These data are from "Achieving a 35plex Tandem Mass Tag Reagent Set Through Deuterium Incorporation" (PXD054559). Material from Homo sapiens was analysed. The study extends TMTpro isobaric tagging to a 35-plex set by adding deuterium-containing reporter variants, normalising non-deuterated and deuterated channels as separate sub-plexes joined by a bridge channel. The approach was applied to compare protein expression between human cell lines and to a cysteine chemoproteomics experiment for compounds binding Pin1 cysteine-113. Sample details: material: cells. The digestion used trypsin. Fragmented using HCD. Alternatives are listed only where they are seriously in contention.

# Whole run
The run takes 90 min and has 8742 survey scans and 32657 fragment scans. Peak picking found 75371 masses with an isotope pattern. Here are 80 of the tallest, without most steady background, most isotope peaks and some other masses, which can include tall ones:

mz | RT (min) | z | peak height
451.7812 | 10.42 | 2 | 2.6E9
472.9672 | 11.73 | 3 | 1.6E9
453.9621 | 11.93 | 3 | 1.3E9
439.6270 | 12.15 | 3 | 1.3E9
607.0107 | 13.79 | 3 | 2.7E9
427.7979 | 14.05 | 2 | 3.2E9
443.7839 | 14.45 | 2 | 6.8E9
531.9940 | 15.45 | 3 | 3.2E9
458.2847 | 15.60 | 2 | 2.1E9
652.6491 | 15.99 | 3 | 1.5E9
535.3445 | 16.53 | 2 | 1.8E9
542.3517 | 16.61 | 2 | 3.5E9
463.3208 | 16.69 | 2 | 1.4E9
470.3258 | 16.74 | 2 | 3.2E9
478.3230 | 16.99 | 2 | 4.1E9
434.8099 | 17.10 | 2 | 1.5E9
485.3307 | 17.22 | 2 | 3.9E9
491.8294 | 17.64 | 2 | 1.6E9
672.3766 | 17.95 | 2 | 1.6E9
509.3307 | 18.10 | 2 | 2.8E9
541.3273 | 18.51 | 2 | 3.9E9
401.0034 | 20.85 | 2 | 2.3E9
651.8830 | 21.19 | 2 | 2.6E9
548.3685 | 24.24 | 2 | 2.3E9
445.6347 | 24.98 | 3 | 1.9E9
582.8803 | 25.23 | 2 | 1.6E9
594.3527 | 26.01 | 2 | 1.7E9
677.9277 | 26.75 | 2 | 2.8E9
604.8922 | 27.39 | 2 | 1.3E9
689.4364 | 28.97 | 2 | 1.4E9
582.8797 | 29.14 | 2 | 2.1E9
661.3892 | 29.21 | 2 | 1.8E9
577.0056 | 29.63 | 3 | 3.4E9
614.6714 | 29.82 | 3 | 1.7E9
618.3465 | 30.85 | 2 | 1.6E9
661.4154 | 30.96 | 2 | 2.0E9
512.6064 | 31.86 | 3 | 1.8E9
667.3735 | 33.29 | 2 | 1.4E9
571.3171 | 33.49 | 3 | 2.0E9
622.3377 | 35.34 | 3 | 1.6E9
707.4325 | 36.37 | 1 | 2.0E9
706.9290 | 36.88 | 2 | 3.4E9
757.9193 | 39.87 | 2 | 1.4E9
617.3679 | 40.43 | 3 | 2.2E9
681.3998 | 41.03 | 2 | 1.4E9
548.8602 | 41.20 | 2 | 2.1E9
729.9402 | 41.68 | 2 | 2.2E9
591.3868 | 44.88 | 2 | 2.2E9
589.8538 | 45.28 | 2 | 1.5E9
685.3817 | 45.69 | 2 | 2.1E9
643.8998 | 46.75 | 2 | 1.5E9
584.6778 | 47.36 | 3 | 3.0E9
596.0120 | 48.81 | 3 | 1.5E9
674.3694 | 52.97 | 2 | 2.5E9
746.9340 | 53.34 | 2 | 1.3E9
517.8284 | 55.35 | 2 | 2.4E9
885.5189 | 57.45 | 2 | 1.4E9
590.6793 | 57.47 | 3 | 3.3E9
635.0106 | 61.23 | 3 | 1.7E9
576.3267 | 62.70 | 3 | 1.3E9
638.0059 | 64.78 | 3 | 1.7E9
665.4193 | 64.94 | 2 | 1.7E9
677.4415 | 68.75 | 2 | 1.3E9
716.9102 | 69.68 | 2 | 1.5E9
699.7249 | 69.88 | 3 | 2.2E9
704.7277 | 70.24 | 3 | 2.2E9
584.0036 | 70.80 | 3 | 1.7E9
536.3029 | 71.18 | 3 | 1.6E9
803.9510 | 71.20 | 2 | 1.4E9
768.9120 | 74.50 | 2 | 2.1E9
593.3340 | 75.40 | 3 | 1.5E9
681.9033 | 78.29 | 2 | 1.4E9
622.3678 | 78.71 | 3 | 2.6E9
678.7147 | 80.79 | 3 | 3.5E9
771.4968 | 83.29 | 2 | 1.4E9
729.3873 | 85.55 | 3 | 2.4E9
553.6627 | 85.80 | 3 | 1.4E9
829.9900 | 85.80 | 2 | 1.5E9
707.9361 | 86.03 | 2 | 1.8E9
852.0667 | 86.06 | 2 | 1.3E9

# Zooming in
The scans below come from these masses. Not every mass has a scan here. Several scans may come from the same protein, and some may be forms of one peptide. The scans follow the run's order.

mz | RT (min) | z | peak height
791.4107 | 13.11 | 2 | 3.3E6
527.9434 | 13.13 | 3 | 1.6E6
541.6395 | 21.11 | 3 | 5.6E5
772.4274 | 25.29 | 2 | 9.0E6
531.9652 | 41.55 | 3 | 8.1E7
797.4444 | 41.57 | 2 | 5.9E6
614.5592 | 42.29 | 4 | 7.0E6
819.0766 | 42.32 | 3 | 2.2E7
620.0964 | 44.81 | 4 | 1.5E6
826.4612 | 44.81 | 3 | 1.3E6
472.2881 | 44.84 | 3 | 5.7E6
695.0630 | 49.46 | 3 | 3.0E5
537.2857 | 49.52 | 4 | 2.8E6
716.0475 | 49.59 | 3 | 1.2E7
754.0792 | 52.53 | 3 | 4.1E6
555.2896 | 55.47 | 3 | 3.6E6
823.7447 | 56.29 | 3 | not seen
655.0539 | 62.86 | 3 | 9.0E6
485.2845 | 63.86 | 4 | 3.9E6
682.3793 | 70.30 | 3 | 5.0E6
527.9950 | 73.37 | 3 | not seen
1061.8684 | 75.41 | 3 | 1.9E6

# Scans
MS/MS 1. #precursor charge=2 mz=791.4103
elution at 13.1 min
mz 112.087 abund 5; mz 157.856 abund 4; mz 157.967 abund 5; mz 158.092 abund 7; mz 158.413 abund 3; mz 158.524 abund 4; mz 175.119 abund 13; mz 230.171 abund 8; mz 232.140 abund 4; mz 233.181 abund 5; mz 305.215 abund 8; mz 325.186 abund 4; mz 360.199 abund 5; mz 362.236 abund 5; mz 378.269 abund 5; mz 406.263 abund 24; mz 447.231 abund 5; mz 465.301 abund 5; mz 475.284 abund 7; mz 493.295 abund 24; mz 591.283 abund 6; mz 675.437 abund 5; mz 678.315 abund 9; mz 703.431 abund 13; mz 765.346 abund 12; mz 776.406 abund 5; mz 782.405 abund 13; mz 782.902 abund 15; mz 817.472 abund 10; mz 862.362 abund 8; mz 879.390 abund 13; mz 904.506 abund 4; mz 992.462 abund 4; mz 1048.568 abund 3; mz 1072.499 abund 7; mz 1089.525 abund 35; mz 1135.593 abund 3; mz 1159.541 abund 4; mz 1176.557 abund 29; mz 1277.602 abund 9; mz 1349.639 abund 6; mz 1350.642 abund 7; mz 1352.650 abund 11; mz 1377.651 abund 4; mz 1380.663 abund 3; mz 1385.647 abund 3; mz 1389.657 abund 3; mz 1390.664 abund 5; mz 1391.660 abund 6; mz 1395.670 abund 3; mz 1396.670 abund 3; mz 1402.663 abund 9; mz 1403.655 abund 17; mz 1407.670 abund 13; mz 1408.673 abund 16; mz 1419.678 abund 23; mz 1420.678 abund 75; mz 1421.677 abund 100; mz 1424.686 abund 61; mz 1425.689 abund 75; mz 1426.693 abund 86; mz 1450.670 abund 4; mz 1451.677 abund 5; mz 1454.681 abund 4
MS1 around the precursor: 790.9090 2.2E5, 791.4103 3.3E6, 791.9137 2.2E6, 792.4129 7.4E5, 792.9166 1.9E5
Ions assigned:
- 1089.525: y11
- 1176.557: y12
- 493.295: b2
- 406.263: b1
- 782.902: precursor-NH3++
- 175.119: y1
- 879.390: y9
- 703.431: b4
- 782.405: precursor-H2O++
- 765.346: y8
- 817.472: b5
- 678.315: y7
- 862.362: y9-NH3
- 305.215: tag ion
- 475.284: b2-H2O
- 158.092: y1-NH3
- 1072.499: y11-NH3
- 591.283: y6
- 1391.660: b12-NH3 isotope
- 1390.664: b12-NH3
- 378.269: a1
- 675.437: a4
- 465.301: a2
- 360.199: y3
- 447.231: y4
- 112.087: imm R-NH3
- 1159.541: y12-NH3
- 232.140: y2
- 904.506: b6
- 325.186: int. PLN
- 1135.593: b9
Rank 1: (+304.21)-TSPLNSSGSSQGR
Probability correct: 99%

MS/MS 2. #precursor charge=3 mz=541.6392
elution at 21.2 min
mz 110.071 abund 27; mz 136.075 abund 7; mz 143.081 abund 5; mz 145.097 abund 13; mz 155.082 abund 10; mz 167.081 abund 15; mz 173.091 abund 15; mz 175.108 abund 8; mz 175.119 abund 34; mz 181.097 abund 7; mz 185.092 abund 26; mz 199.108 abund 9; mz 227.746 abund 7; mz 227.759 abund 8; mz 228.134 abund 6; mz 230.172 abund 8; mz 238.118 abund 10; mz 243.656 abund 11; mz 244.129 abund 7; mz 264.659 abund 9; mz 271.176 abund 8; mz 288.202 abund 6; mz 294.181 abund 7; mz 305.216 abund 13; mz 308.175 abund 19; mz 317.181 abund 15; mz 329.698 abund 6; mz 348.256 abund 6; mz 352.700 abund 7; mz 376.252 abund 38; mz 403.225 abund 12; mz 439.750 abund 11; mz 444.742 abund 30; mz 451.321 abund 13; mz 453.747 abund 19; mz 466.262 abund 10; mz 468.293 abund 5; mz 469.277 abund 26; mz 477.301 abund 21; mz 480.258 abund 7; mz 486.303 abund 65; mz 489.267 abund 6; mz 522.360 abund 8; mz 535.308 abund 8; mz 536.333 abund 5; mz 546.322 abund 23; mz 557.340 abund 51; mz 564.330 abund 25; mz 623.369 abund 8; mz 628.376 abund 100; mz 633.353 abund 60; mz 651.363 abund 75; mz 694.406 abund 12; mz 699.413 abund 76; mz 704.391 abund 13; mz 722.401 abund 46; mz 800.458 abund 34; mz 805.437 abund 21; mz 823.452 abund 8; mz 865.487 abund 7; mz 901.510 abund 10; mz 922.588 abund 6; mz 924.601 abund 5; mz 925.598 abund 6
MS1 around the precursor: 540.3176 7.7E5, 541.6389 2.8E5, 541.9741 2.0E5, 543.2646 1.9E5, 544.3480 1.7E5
Ions assigned:
- 628.376: y6
- 699.413: y7
- 651.363: b4
- 486.303: y4
- 633.353: b4-H2O
- 557.340: y5
- 722.401: b5
- 376.252: b1
- 800.458: y8
- 175.119: y1
- 469.277: y4-NH3
- 564.330: b3
- 546.322: b3-H2O
- 805.437: b6-H2O
- 477.301: b2
- 173.091: int. AT
- 145.097: int. AT-CO
- 704.391: b5-H2O
- 305.216: tag ion
- 694.406: a5
- 243.656: y4++
- 155.082: int. AT-H2O
- 901.510: y9
- 199.108: int. PT
- 271.176: y2-NH3
- 823.452: b6
- 623.369: a4
- 181.097: int. PT-H2O
- 244.129: int. TAA
- 288.202: y2
- 348.256: a1
- 143.081: int. AA
- 536.333: a3
- 468.293: y4-H2O
Rank 1: (+304.21)-ATSSATTAAAPTLR
Probability correct: 99%

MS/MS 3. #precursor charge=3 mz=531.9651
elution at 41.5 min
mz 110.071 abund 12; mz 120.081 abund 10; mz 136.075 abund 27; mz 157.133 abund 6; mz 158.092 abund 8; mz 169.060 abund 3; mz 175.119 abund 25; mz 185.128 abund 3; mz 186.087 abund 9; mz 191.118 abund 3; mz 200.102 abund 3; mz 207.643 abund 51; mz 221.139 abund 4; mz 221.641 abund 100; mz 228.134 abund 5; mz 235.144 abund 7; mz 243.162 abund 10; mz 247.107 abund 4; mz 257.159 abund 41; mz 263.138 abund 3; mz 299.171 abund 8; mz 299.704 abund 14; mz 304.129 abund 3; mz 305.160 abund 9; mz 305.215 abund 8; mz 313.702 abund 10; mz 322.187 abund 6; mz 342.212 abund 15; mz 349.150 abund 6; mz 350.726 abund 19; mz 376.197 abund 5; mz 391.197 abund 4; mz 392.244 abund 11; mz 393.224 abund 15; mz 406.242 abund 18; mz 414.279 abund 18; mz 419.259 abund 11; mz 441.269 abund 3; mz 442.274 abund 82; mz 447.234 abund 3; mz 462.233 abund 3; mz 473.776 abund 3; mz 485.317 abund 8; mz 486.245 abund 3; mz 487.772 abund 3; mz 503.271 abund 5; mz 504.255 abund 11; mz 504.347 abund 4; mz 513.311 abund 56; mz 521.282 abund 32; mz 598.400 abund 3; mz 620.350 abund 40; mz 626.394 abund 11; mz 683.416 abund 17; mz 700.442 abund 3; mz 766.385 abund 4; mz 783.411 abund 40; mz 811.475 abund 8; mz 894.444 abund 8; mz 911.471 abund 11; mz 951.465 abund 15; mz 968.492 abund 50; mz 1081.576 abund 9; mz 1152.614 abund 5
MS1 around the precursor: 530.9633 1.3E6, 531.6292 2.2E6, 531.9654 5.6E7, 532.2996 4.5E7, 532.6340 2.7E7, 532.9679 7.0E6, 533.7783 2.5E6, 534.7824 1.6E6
Ions assigned:
- 221.641: b1++
- 442.274: b1
- 513.311: b2
- 968.492: y8
- 257.159: b2++
- 783.411: y6
- 620.350: y5
- 521.282: y4
- 136.075: imm Y
- 175.119: y1
- 406.242: b5++
- 414.279: a1
- 683.416: b4
- 951.465: y8-NH3
- 393.224: y3
- 342.212: b4++
- 110.071: imm H
- 504.255: y4-NH3
- 626.394: b3
- 911.471: y7
- 120.081: imm F
- 313.702: b3++
- 186.087: int. GQ
- 305.160: y2-NH3
- 1081.576: y9
- 811.475: b5
- 305.215: tag ion
- 158.092: y1-NH3
- 485.317: a2
- 894.444: y7-NH3
- 299.171: int. LGQ
- 235.144: int. YV-CO
- 349.150: int. GQY
- 157.133: int. AL-CO
- 322.187: y2
- 1152.614: y10
- 376.197: y3-NH3
- 228.134: int. VQ
- 503.271: y4-H2O
- 391.197: int. QYV
- 766.385: y6-NH3
- 598.400: a3
- 487.772: b6++
- 185.128: int. AL
- 263.138: int. YV
- 200.102: int. QA
- 462.233: int. LGQY
Rank 1: (+304.21)-HALGQYVQAFR
Probability correct: 99%

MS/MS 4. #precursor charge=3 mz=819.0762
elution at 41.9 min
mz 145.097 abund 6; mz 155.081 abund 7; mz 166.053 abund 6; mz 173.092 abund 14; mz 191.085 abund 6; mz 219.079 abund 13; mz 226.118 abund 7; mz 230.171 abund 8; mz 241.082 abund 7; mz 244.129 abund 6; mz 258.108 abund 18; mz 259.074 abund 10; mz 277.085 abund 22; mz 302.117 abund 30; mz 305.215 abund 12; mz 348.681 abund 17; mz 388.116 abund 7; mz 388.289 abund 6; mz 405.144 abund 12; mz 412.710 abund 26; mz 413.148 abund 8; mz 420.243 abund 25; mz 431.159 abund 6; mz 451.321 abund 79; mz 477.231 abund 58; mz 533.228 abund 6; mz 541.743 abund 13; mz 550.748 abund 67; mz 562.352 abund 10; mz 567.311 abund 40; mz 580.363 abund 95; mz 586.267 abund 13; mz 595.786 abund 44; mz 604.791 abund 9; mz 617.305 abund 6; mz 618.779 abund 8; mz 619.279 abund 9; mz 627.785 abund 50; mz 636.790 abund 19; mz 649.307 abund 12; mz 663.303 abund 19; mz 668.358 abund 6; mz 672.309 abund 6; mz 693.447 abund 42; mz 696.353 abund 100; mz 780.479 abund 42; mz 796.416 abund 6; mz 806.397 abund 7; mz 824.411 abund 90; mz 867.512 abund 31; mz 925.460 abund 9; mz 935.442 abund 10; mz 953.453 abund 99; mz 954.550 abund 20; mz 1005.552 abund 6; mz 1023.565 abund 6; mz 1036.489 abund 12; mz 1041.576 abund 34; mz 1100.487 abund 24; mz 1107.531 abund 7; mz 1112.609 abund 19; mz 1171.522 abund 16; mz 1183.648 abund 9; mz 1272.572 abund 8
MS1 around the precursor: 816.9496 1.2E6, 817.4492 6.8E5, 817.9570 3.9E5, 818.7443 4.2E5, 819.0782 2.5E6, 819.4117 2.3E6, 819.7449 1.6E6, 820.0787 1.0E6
Ions assigned:
- 696.353: b3
- 953.453: b5
- 580.363: y2
- 824.411: b4
- 451.321: y1
- 693.447: y3
- 780.479: y4
- 567.311: b2
- 1041.576: y7
- 867.512: y5
- 420.243: b1
- 1100.487: b6
- 277.085: int. EM(+15.99)
- 954.550: y6
- 1112.609: y8
- 258.108: int. EQ
- 1171.522: b7
- 173.092: int. AT
- 219.079: int. M(+15.99)A
- 405.144: int. QEM(+15.99)
- 305.215: tag ion
- 1036.489: b6-CH4SO
- 562.352: y2-H2O
- 259.074: int. EM(+15.99)-H2O
- 935.442: b5-H2O
- 925.460: a5
- 1183.648: y9
- 1272.572: b8
- 1107.531: b7-CH4SO
- 226.118: int. ATA-H2O
- 155.081: int. AT-H2O
- 806.397: b4-H2O
- 796.416: a4
- 145.097: int. AT-CO
- 668.358: a3
- 244.129: int. ATA
- 191.085: int. M(+15.99)A-CO
- 1023.565: y7-H2O
Rank 1: (+304.21)-DFEQEM(+15.99)ATAASSSSLEK(+304.21)
Probability correct: 99%

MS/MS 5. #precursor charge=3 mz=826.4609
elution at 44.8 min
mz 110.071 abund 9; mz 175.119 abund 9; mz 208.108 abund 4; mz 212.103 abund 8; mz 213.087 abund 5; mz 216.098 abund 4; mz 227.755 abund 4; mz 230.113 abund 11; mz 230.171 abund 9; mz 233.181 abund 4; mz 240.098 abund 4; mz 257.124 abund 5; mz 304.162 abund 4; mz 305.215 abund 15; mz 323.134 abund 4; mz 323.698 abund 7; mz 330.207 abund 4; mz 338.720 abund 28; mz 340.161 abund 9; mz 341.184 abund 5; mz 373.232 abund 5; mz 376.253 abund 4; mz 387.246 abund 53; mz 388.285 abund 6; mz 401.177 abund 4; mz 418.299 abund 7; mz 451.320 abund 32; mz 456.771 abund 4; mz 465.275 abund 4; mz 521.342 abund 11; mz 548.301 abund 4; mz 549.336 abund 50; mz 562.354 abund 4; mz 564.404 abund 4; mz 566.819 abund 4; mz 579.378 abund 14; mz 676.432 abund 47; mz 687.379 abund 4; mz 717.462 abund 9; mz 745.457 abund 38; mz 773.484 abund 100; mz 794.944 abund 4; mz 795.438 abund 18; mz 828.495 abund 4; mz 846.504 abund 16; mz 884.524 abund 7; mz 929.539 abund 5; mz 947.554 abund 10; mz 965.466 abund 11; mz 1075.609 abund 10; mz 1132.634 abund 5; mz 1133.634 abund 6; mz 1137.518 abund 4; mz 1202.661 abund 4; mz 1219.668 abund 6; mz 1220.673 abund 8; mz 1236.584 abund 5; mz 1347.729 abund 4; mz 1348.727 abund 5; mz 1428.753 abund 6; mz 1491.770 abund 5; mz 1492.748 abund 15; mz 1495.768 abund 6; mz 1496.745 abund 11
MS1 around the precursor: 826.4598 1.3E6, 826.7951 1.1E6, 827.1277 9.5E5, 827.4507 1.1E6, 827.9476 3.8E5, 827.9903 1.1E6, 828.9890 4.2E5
Ions assigned:
- 773.484: y4
- 387.246: y4++
- 549.336: b2
- 676.432: y3
- 745.457: b4
- 451.320: y1
- 338.720: y3++
- 846.504: b5
- 305.215: tag ion
- 579.378: y2
- 521.342: a2
- 230.113: int. TQ
- 947.554: b6
- 1075.609: b7
- 717.462: a4
- 1220.673: b9 isotope
- 212.103: int. TQ-H2O
- 884.524: y5-NH3
- 1219.668: b9
- 1133.634: b8 isotope
- 1348.727: b10 isotope
- 929.539: b6-H2O
- 1132.634: b8
- 257.124: int. QQ
- 562.354: y2-NH3
- 401.177: int. QGSQ
- 828.495: b5-H2O
- 216.098: int. SQ
- 1347.729: b10
- 330.207: y3-NH3++
Rank 1: (+304.21)-PFPVTTQGSQQTQPPQK(+304.21)
Probability correct: 99%

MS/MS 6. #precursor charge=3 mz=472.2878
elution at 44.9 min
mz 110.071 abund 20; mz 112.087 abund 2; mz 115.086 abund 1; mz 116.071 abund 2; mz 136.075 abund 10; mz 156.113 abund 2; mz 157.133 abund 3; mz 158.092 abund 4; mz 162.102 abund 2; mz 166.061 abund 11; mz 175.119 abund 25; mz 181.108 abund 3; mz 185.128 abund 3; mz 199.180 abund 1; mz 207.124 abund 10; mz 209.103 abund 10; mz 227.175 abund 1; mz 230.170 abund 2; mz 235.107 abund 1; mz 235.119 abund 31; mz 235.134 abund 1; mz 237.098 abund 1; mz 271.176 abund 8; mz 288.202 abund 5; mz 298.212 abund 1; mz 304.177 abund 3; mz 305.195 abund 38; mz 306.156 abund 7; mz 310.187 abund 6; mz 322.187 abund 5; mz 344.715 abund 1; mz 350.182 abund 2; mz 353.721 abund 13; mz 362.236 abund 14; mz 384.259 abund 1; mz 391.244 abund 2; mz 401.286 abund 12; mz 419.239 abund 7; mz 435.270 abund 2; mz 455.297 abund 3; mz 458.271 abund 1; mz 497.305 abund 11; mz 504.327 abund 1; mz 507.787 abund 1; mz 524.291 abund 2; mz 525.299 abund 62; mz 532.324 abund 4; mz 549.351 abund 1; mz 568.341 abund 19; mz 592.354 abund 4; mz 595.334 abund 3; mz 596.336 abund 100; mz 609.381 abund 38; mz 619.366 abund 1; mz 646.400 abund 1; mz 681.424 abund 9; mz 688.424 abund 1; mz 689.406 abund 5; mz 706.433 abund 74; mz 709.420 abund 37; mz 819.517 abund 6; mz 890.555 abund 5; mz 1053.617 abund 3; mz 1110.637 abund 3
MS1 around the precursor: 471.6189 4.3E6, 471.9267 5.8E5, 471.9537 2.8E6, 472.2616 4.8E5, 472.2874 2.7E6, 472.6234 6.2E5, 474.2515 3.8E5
Ions assigned:
- 596.336: b3
- 706.433: y6
- 525.299: b2
- 609.381: y5
- 305.195: y5++
- 709.420: b4
- 235.119: int. PH
- 175.119: y1
- 110.071: imm H
- 568.341: a3
- 362.236: b1
- 353.721: y6++
- 401.286: y3
- 497.305: a2
- 207.124: int. PH-CO
- 136.075: imm Y
- 209.103: int. HA
- 681.424: a4
- 271.176: y2-NH3
- 306.156: int. PHA
- 419.239: int. ALPH
- 819.517: y7
- 322.187: int. HAI
- 288.202: y2
- 689.406: y6-NH3
- 890.555: y8
- 532.324: int. PHAIL
- 158.092: y1-NH3
- 592.354: y5-NH3
- 181.108: int. HA-CO
- 157.133: int. AL-CO
- 185.128: int. AL
- 455.297: y4-NH3
- 1053.617: y9
- 435.270: int. HAIL
- 112.087: imm R-NH3
- 507.787: b7++
- 199.180: int. IL-CO
- 298.212: int. AIL
- 384.259: y3-NH3
- 235.107: int. YA
- 227.175: int. IL
Rank 1: (+304.21)-GYALPHAILR
Probability correct: 99%

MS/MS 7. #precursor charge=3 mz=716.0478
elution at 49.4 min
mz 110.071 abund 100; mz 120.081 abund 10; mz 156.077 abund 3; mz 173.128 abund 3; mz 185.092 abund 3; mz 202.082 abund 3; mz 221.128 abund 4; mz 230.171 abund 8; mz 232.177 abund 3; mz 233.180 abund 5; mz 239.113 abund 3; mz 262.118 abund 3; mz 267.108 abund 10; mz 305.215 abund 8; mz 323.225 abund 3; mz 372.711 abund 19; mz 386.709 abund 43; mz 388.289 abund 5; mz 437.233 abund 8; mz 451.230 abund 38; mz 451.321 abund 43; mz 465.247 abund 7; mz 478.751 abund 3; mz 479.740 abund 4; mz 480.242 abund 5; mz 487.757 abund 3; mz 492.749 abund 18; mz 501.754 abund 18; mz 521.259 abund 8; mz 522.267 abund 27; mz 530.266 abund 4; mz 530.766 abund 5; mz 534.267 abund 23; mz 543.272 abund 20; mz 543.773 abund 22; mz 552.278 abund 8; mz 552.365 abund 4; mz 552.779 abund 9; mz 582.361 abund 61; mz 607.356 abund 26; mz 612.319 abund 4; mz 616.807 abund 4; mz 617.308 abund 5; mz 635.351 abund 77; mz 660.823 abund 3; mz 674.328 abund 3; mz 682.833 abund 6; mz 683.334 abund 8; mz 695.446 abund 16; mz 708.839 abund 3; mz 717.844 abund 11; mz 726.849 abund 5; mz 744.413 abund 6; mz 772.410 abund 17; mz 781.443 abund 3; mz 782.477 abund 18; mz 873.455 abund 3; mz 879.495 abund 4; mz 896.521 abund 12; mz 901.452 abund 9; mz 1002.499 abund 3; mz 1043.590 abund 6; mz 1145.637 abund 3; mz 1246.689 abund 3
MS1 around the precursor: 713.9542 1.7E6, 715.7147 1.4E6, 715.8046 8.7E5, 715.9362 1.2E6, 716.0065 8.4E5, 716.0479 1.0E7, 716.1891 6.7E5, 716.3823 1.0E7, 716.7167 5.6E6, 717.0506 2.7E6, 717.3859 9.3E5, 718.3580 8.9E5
Ions assigned:
- 110.071: imm H
- 635.351: b3
- 582.361: y2
- 451.321: y1
- 386.709: b4++
- 451.230: b5++
- 522.267: b2
- 607.356: a3
- 543.773: b7-H2O++ isotope
- 543.272: b7-H2O++
- 501.754: b6++
- 492.749: b6-H2O++
- 782.477: y4
- 772.410: b4
- 695.446: y3
- 896.521: y5
- 717.844: b10-NH3++
- 267.108: int. HE
- 120.081: imm F
- 552.779: b7++ isotope
- 901.452: b5
- 683.334: b9++ isotope
- 305.215: tag ion
- 552.278: b7++
- 465.247: b1
- 1043.590: y6
- 744.413: a4
- 682.833: b9++
- 617.308: b8-H2O++ isotope
- 879.495: y5-NH3
- 616.807: b8-H2O++
- 202.082: int. NS
- 239.113: int. HE-CO
- 1002.499: b6
- 873.455: a5
- 262.118: int. FN
Rank 1: (+304.21)-C(+57.02)GIHETTFNSIMK(+304.21)
Probability correct: 99%

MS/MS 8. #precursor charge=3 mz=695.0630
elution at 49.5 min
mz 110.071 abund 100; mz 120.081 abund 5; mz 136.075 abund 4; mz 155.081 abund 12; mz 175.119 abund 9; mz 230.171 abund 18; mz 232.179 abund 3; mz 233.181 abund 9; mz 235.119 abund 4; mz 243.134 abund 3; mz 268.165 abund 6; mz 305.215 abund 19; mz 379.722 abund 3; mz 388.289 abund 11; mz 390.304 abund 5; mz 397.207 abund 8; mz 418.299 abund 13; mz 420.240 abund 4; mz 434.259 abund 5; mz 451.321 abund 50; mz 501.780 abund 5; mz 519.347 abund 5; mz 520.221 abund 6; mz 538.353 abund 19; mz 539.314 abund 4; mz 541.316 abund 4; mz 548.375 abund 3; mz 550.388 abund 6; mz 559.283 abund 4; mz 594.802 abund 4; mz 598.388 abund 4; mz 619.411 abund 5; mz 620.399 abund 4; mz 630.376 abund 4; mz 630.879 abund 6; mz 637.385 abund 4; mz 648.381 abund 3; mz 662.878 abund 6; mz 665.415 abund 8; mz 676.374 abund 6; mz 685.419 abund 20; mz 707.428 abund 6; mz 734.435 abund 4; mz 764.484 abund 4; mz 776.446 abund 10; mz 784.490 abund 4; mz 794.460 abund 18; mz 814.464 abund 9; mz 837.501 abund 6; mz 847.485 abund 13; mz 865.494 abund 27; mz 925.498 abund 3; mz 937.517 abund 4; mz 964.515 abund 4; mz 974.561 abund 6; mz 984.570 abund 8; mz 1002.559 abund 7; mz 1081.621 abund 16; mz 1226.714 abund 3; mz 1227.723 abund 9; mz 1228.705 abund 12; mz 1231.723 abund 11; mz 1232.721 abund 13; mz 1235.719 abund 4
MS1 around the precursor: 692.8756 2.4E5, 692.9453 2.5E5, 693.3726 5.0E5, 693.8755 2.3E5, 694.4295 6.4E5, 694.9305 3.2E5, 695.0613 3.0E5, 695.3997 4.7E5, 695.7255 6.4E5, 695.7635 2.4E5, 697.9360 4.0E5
Ions assigned:
- 110.071: imm H
- 451.321: y1
- 865.494: b6
- 685.419: y3
- 305.215: tag ion
- 538.353: y2
- 794.460: b5
- 1081.621: y7
- 847.485: b6-H2O
- 418.299: b1
- 155.081: int. PG
- 776.446: b5-H2O
- 814.464: y4
- 397.207: int. PGLE
- 984.570: y6
- 1002.559: b7
- 837.501: a6
- 268.165: int. PGL
- 707.428: b4
- 974.561: a7
- 501.780: b7++
- 519.347: b2
- 120.081: imm F
- 390.304: a1
- 541.316: y7++
- 620.399: b3
- 235.119: int. HP
- 243.134: int. LE
Rank 1: (+304.21)-LTTSSAHPGLEFSK(+304.21)
Probability correct: 99%

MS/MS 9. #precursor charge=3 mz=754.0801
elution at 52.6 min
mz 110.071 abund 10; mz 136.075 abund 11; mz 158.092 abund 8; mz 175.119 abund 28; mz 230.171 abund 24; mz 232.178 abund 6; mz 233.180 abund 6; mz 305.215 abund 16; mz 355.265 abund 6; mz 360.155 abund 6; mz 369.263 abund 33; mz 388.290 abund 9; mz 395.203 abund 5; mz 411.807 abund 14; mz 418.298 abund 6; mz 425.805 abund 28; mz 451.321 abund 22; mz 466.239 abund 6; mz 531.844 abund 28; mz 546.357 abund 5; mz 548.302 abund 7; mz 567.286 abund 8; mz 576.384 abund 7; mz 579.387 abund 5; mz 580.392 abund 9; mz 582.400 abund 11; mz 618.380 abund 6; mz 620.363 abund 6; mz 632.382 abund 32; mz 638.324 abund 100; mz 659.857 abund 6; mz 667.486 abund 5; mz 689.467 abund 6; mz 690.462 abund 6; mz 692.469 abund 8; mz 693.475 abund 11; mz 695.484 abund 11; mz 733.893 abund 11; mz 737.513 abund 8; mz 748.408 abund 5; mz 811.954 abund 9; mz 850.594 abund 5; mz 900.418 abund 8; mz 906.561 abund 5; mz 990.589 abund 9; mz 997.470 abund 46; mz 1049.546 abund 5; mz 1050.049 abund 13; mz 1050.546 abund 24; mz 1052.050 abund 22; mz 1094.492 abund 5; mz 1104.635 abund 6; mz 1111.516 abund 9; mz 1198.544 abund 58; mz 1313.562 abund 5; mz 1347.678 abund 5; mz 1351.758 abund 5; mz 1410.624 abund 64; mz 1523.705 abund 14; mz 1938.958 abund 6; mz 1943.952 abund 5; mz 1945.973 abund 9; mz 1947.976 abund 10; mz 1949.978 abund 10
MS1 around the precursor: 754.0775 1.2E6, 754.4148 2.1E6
Ions assigned:
- 638.324: y6
- 1410.624: y13
- 1198.544: y11
- 997.470: y9
- 369.263: b1++
- 632.382: b6++
- 425.805: b2++
- 175.119: y1
- 531.844: b4++
- 305.215: tag ion
- 1523.705: y14
- 136.075: imm Y
- 1111.516: y10
- 811.954: b9++
- 900.418: y8
- 567.286: y5
- 158.092: y1-NH3
- 737.513: b1
- 466.239: y4
- 360.155: int. PFD
- 395.203: y3
- 1313.562: y12
- 850.594: b2
- 748.408: precursor-NH3+++
- 1094.492: y10-NH3
Rank 1: (+304.21)-K(+304.21)IPDSNPFDATAGYR
Probability correct: 99%

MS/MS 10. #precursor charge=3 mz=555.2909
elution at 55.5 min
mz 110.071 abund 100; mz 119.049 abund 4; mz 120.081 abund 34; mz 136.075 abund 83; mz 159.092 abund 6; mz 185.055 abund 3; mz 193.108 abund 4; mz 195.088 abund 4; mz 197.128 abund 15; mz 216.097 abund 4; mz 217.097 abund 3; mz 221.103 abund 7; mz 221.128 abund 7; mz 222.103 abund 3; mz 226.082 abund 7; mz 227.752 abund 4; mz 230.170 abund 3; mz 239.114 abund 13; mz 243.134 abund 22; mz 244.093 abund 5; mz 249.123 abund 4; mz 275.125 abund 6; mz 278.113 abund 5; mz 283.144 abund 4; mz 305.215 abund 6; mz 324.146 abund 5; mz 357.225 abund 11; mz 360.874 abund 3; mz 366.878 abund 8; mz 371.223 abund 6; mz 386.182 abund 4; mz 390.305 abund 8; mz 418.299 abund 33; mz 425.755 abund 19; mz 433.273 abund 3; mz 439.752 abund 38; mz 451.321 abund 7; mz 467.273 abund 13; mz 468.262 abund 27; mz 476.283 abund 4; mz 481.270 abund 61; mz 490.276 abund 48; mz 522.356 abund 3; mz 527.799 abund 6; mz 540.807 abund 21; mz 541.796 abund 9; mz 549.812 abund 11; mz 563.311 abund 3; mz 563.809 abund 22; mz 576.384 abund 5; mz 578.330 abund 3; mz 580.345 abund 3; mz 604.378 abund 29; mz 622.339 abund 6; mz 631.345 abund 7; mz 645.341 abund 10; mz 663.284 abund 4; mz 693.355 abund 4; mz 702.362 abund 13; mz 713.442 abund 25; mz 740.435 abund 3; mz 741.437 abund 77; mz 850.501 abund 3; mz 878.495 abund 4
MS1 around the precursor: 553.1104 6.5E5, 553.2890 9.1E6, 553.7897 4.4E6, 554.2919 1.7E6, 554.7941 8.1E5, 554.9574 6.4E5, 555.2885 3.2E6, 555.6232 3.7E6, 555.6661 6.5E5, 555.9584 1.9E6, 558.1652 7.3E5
Ions assigned:
- 110.071: imm H
- 136.075: imm Y
- 741.437: b3
- 481.270: b5-H2O++
- 490.276: b5++
- 439.752: b4++
- 120.081: imm F
- 418.299: b1
- 604.378: b2
- 713.442: a3
- 243.134: y2-H2O
- 563.809: b6++
- 239.114: int. HT
- 702.362: b8++
- 645.341: b7++
- 390.305: a1
- 221.128: int. TF-CO
- 221.103: int. HT-H2O
- 226.082: int. NE-H2O
- 305.215: tag ion
- 159.092: imm W
- 371.223: b3++
- 275.125: int. HH
- 278.113: int. YN
- 576.384: a2
- 244.093: int. NE
- 324.146: int. WH
- 693.355: b8-H2O++
- 386.182: int. HTF
- 249.123: int. TF
- 216.097: int. NE-CO
- 878.495: b4
- 850.501: a4
Rank 1: (+304.21)-IWHHTFYNEL
Probability correct: 99%

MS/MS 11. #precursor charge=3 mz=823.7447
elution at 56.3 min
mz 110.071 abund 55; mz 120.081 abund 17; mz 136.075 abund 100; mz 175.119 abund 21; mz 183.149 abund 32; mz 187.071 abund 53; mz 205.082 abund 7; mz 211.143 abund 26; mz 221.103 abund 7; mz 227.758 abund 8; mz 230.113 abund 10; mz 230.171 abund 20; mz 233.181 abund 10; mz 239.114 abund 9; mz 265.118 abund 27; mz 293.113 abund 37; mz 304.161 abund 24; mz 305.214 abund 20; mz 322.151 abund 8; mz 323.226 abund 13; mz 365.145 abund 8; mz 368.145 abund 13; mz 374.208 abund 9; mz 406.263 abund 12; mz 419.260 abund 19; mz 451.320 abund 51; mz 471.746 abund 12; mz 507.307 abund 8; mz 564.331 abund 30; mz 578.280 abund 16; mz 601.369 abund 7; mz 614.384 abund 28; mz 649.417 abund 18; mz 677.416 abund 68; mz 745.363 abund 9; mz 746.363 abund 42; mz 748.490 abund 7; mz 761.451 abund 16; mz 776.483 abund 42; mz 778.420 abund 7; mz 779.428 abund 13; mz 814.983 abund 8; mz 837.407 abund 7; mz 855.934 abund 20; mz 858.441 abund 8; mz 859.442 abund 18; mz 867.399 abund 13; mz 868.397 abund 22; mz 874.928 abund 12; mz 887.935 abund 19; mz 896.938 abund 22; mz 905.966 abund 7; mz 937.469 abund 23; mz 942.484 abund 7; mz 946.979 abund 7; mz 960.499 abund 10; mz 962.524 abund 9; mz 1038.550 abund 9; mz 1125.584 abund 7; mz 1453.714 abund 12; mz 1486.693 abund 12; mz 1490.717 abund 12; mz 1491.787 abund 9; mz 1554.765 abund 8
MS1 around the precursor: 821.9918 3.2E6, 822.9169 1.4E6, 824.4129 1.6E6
Ions assigned:
- 136.075: imm Y
- 677.416: b4
- 110.071: imm H
- 187.071: y2-H2O
- 776.483: b5
- 293.113: int. YE
- 183.149: int. PI-CO
- 564.331: b3
- 265.118: int. YE-CO
- 211.143: int. PI
- 937.469: b16-H2O++
- 896.938: b15++
- 305.214: tag ion
- 887.935: b15-H2O++
- 649.417: a4
- 578.280: y5
- 368.145: y3
- 406.263: b1
- 1453.714: b12
- 1038.550: b7
- 239.114: int. TH
- 374.208: int. PIY
- 507.307: b2
- 1554.765: b13
- 837.407: b14-H2O++
- 1125.584: b8
- 205.082: y2
- 748.490: a5
- 221.103: int. TH-H2O
Rank 1: (+304.21)-TTGIVM(+15.99)DSGDGVTHTVPIYEG
Probability correct: 99%

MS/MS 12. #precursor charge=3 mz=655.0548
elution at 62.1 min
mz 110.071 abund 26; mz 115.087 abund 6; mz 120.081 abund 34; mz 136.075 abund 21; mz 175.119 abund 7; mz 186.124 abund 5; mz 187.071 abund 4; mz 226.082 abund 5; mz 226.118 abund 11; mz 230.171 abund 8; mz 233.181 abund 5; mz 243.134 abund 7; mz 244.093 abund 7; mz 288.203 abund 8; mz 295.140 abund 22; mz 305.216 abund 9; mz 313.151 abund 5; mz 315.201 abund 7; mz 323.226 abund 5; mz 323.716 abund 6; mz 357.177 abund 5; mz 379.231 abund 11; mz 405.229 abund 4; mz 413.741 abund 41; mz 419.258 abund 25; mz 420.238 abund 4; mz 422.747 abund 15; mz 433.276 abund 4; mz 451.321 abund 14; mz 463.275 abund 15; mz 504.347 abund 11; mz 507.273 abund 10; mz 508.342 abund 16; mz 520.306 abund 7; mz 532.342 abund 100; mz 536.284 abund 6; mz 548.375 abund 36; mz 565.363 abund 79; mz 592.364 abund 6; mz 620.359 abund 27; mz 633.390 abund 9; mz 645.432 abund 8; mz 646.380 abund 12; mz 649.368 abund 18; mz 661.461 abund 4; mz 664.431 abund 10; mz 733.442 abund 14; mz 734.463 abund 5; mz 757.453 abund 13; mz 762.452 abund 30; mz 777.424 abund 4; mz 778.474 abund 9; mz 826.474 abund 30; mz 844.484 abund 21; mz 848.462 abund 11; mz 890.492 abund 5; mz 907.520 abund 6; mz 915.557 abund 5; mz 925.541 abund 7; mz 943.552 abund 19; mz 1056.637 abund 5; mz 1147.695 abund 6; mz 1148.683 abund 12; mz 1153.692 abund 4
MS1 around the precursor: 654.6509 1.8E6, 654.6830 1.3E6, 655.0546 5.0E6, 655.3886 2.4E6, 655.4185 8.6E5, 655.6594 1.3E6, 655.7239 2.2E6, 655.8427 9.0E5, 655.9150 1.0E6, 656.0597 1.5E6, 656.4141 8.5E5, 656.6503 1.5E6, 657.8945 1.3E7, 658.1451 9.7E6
Ions assigned:
- 532.342: b2
- 565.363: y3
- 826.474: b5-H2O
- 419.258: b1
- 295.140: int. PQS-H2O
- 844.484: b5
- 943.552: b6
- 508.342: y2
- 451.321: y1
- 757.453: b4
- 226.118: int. PQ
- 504.347: a2
- 664.431: y4
- 305.216: tag ion
- 778.474: y5
- 925.541: b6-H2O
- 243.134: int. IE
- 244.093: int. EN
- 907.520: y6
- 890.492: y6-NH3
- 357.177: int. IEN
- 226.082: int. EN-H2O
- 1056.637: b7
- 915.557: a6
- 313.151: int. PQS
Rank 1: (+304.21)-NLPQSVIENVGGK(+304.21)
Probability correct: 99%

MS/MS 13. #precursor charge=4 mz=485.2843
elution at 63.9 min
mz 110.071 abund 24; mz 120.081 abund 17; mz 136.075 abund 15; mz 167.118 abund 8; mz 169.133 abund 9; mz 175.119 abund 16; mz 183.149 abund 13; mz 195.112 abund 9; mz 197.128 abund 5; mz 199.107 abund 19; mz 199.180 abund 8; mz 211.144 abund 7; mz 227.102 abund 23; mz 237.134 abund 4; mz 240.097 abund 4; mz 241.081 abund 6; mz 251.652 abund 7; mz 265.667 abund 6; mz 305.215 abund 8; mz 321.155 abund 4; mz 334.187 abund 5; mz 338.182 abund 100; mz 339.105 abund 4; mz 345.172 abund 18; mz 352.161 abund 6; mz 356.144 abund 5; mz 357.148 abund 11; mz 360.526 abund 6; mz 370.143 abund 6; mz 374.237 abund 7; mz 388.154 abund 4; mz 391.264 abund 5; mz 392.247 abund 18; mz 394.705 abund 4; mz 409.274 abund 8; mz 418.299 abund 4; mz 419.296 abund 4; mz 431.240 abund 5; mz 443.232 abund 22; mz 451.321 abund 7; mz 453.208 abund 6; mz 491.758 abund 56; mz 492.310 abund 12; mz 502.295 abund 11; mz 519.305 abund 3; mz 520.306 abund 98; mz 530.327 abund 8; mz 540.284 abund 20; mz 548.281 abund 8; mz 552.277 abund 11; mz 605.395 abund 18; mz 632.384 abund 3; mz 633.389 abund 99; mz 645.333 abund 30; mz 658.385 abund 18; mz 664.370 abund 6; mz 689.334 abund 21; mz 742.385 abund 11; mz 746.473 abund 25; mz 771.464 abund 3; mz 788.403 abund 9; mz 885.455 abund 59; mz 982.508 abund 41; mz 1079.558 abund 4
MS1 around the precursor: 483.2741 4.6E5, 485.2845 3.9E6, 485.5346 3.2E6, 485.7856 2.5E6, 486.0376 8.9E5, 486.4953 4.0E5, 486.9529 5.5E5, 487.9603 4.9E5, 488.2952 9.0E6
Ions assigned:
- 338.182: y2
- 633.389: b3
- 520.306: b2
- 885.455: y7
- 491.758: y8++
- 982.508: y8
- 645.333: int. PPVHVD
- 746.473: b4
- 110.071: imm H
- 443.232: y7++
- 689.334: y5
- 540.284: y9++
- 345.172: y5++
- 392.247: b1
- 605.395: a3
- 175.119: y1
- 136.075: imm Y
- 183.149: int. LP-CO
- 492.310: a2
- 552.277: y4
- 502.295: b2-H2O
- 195.112: int. PP
- 788.403: y6
- 169.133: int. PV-CO
- 305.215: tag ion
- 167.118: int. PP-CO
- 548.281: int. PVHVD
- 211.144: int. LP
- 360.526: y9+++
- 453.208: y3
- 352.161: int. HVD
- 431.240: int. PPVH
- 197.128: int. PV
- 334.187: int. PVH
- 321.155: y2-NH3
- 237.134: int. VH
- 1079.558: y9
- 394.705: y6++
Rank 1: (+304.21)-SQLILPPPVHVDYR
Probability correct: 99%

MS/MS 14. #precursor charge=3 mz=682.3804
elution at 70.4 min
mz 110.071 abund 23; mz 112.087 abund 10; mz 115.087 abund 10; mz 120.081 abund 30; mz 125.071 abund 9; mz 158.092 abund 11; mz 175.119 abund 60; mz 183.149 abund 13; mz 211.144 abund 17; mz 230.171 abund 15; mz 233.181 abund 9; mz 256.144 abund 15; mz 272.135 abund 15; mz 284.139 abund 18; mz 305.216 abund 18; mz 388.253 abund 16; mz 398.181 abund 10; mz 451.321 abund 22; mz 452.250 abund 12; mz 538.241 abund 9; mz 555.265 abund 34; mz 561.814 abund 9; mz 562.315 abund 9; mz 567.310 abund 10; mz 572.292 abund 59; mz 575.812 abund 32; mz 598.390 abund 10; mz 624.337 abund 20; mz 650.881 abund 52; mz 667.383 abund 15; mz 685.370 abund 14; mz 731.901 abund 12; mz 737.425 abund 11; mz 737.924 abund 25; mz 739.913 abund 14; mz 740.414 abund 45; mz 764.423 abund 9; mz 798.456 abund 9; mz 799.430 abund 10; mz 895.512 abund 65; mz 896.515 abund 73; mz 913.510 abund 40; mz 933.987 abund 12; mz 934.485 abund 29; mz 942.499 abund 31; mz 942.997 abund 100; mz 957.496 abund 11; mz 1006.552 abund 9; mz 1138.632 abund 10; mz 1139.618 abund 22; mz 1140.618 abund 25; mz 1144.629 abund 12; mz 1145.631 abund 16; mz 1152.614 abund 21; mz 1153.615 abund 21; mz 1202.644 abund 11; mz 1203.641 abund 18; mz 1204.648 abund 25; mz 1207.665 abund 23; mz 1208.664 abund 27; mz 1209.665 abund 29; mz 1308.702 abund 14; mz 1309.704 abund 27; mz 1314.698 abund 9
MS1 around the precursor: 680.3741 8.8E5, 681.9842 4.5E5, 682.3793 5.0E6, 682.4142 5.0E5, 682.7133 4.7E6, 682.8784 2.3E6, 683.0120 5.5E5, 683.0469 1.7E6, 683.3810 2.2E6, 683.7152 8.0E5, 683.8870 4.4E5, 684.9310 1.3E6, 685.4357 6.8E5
Ions assigned:
- 896.515: y7 isotope
- 895.512: y7
- 175.119: y1
- 572.292: y4
- 555.265: y4-NH3
- 575.812: b8++
- 120.081: imm F
- 1153.615: y10 isotope
- 1152.614: y10
- 624.337: b9++
- 305.216: tag ion
- 272.135: y2-NH3
- 739.913: y13++
- 685.370: y5
- 1308.702: y12
- 158.092: y1-NH3
- 737.425: b3
- 398.181: int. PWN
- 567.310: b2
- 112.087: imm R-NH3
- 1006.552: y8-H2O
- 798.456: y6
Rank 1: (+304.21)-FDR(+14.02)GVGAEPLLPWNR
Probability correct: 90%

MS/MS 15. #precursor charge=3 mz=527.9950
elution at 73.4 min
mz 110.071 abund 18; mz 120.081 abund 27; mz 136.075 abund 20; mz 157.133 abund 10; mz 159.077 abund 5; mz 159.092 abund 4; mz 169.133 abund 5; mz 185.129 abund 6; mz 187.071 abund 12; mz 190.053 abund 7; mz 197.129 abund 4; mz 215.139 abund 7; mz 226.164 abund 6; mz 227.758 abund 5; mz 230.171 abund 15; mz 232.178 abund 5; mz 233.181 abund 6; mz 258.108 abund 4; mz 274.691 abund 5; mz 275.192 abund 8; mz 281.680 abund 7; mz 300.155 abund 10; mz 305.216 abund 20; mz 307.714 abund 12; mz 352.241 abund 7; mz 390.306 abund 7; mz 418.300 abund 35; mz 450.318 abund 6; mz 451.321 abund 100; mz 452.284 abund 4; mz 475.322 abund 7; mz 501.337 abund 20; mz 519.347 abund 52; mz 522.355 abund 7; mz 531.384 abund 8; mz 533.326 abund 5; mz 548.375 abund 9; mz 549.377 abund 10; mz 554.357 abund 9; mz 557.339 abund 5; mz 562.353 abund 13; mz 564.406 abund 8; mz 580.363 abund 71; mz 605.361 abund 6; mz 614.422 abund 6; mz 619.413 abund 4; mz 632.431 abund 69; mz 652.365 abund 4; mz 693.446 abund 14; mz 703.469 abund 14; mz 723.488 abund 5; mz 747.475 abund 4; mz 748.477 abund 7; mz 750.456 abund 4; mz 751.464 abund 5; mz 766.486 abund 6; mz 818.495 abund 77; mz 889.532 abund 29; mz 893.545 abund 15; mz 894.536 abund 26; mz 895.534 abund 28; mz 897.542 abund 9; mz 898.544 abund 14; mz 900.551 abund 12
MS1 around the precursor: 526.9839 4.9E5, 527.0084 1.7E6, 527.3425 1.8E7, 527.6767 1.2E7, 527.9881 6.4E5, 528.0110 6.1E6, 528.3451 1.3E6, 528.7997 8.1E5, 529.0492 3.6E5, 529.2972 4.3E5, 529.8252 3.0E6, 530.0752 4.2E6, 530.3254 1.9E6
Ions assigned:
- 451.321: y1
- 818.495: b5
- 580.363: y2
- 632.431: b3
- 519.347: b2
- 418.300: b1
- 889.532: b6
- 501.337: b2-H2O
- 305.216: tag ion
- 693.446: y3
- 703.469: b4
- 562.353: y2-H2O
- 187.071: int. AD
- 157.133: int. LA-CO
- 300.155: int. LAD
- 215.139: int. TL
- 390.306: a1
- 281.680: y2-H2O++
- 185.129: int. LA
- 226.164: y1++
- 614.422: b3-H2O
- 159.077: int. AD-CO
- 258.108: int. ADA
- 197.129: int. TL-H2O
Rank 1: (+304.21)-LTLADALEK(+304.21)
Probability correct: 99%

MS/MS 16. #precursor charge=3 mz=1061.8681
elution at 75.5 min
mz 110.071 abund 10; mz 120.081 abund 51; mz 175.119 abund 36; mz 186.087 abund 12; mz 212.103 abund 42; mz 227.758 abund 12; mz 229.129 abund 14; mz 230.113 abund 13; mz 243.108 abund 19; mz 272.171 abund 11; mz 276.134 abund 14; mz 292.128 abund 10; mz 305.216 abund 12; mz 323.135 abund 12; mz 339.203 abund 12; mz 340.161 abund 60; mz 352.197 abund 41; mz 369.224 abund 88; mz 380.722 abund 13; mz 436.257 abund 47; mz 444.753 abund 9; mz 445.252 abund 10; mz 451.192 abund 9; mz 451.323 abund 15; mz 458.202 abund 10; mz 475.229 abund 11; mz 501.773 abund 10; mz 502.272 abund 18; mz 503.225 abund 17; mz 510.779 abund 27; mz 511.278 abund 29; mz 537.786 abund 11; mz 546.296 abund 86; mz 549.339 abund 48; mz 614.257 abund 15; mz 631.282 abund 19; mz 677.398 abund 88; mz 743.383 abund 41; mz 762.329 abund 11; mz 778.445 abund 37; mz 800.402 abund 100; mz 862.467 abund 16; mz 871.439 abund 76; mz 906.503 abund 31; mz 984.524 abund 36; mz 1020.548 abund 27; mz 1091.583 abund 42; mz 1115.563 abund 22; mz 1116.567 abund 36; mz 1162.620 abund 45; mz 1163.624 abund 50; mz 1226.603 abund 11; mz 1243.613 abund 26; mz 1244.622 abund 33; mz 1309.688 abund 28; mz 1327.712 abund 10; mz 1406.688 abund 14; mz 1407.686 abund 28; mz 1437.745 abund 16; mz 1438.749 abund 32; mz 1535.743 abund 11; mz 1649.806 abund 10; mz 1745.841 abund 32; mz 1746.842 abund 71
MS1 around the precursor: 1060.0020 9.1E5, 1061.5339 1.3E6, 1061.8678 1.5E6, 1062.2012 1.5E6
Ions assigned:
- 800.402: y8
- 369.224: y3
- 677.398: b3
- 871.439: y9
- 1746.842: y16 isotope
- 340.161: int. QPN
- 120.081: imm F
- 1163.624: b8 isotope
- 549.339: b2
- 436.257: b1
- 1162.620: b8
- 1091.583: b7
- 212.103: int. PN
- 743.383: y7
- 352.197: y3-NH3
- 778.445: b4
- 175.119: y1
- 1116.567: y11 isotope
- 984.524: y10
- 1244.622: y12 isotope
- 1745.841: y16
- 1438.749: b10 isotope
- 906.503: b5
- 1407.686: y13 isotope
- 1309.688: b9
- 1020.548: b6
- 1243.613: y12
- 1115.563: y11
- 243.108: int. QN
- 631.282: int. PNQYQ
- 503.225: int. PNQY
- 1437.745: b10
- 1406.688: y13
- 276.134: int. FQ
- 230.113: int. QT
- 305.216: tag ion
- 186.087: int. NA
- 339.203: int. LAGP
- 272.171: y2
- 1226.603: y12-NH3
- 292.128: int. QY
Rank 1: (+304.21)-MLQTQNAAFQPNQYQMLAGPGGYPPR picked at isotope +1
Probability correct: 98%

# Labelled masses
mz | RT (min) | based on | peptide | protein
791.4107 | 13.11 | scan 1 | (+304.21)-TSPLNSSGSSQGR | PAPOLA
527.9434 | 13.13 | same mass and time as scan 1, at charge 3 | (+304.21)-TSPLNSSGSSQGR | PAPOLA
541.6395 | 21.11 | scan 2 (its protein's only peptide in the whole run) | (+304.21)-ATSSATTAAAPTLR | C19orf47 (rests on one peptide)
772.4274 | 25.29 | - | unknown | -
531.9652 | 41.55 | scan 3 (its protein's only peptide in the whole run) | (+304.21)-HALGQYVQAFR | GTF3C3 (rests on one peptide)
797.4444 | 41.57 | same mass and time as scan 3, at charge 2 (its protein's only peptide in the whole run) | (+304.21)-HALGQYVQAFR | GTF3C3 (rests on one peptide)
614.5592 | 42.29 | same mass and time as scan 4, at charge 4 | (+304.21)-DFEQEM(+15.99)ATAASSSSLEK(+304.21) | ACTG1 (or a close relative)
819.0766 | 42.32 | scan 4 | (+304.21)-DFEQEM(+15.99)ATAASSSSLEK(+304.21) | ACTG1 (or a close relative)
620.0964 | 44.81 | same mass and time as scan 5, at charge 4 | (+304.21)-PFPVTTQGSQQTQPPQK(+304.21) | PAPOLA
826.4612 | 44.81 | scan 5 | (+304.21)-PFPVTTQGSQQTQPPQK(+304.21) | PAPOLA
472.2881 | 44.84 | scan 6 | (+304.21)-GYALPHAILR | ACTG1 (or a close relative)
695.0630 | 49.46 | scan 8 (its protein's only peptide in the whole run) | (+304.21)-LTTSSAHPGLEFSK(+304.21) | FASTKD5 (rests on one peptide)
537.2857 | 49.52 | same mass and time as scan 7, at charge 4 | (+304.21)-C(+57.02)GIHETTFNSIMK(+304.21) | ACTG1 (or a close relative)
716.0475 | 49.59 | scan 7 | (+304.21)-C(+57.02)GIHETTFNSIMK(+304.21) | ACTG1 (or a close relative)
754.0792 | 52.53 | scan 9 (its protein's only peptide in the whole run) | (+304.21)-K(+304.21)IPDSNPFDATAGYR | RAB11FIP2 (rests on one peptide)
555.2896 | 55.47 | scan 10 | (+304.21)-IWHHTFYNEL | ACTG1 (or a close relative)
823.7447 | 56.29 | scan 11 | (+304.21)-TTGIVM(+15.99)DSGDGVTHTVPIYEG | ACTG1 (or a close relative)
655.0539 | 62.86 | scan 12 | (+304.21)-NLPQSVIENVGGK(+304.21) | PAPOLA
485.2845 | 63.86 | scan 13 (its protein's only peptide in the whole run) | (+304.21)-SQLILPPPVHVDYR | GTF2H3 (rests on one peptide)
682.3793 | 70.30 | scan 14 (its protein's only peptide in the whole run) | (+304.21)-FDR(+14.02)GVGAEPLLPWNR | XRN2 (rests on one peptide)
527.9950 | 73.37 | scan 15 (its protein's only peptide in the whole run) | (+304.21)-LTLADALEK(+304.21) | IFRD2 (rests on one peptide)
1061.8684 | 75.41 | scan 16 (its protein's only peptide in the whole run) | (+304.21)-MLQTQNAAFQPNQYQMLAGPGGYPPR picked at isotope +1 | XRN2 (rests on one peptide)

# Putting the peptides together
- Scans 1, 5 and 12: 3 peptides of Poly(A) polymerase alpha (PAPOLA, P51003). These scans cover residues 2-18, 84-96 and 544-556 of its 745 residues.
- Scans 4, 6, 7, 10 and 11: 5 peptides of Actin, cytoplasmic 2 (ACTG1, P63261). These scans cover residues 85-94, 148-177, 222-238 and 272-284 of its 375 residues. Each could also come from a close relative.
- Scans 14 and 16: 2 peptides of 5'-3' exoribonuclease 2 (XRN2, Q9H0D6). These scans cover residues 881-921 of its 950 residues.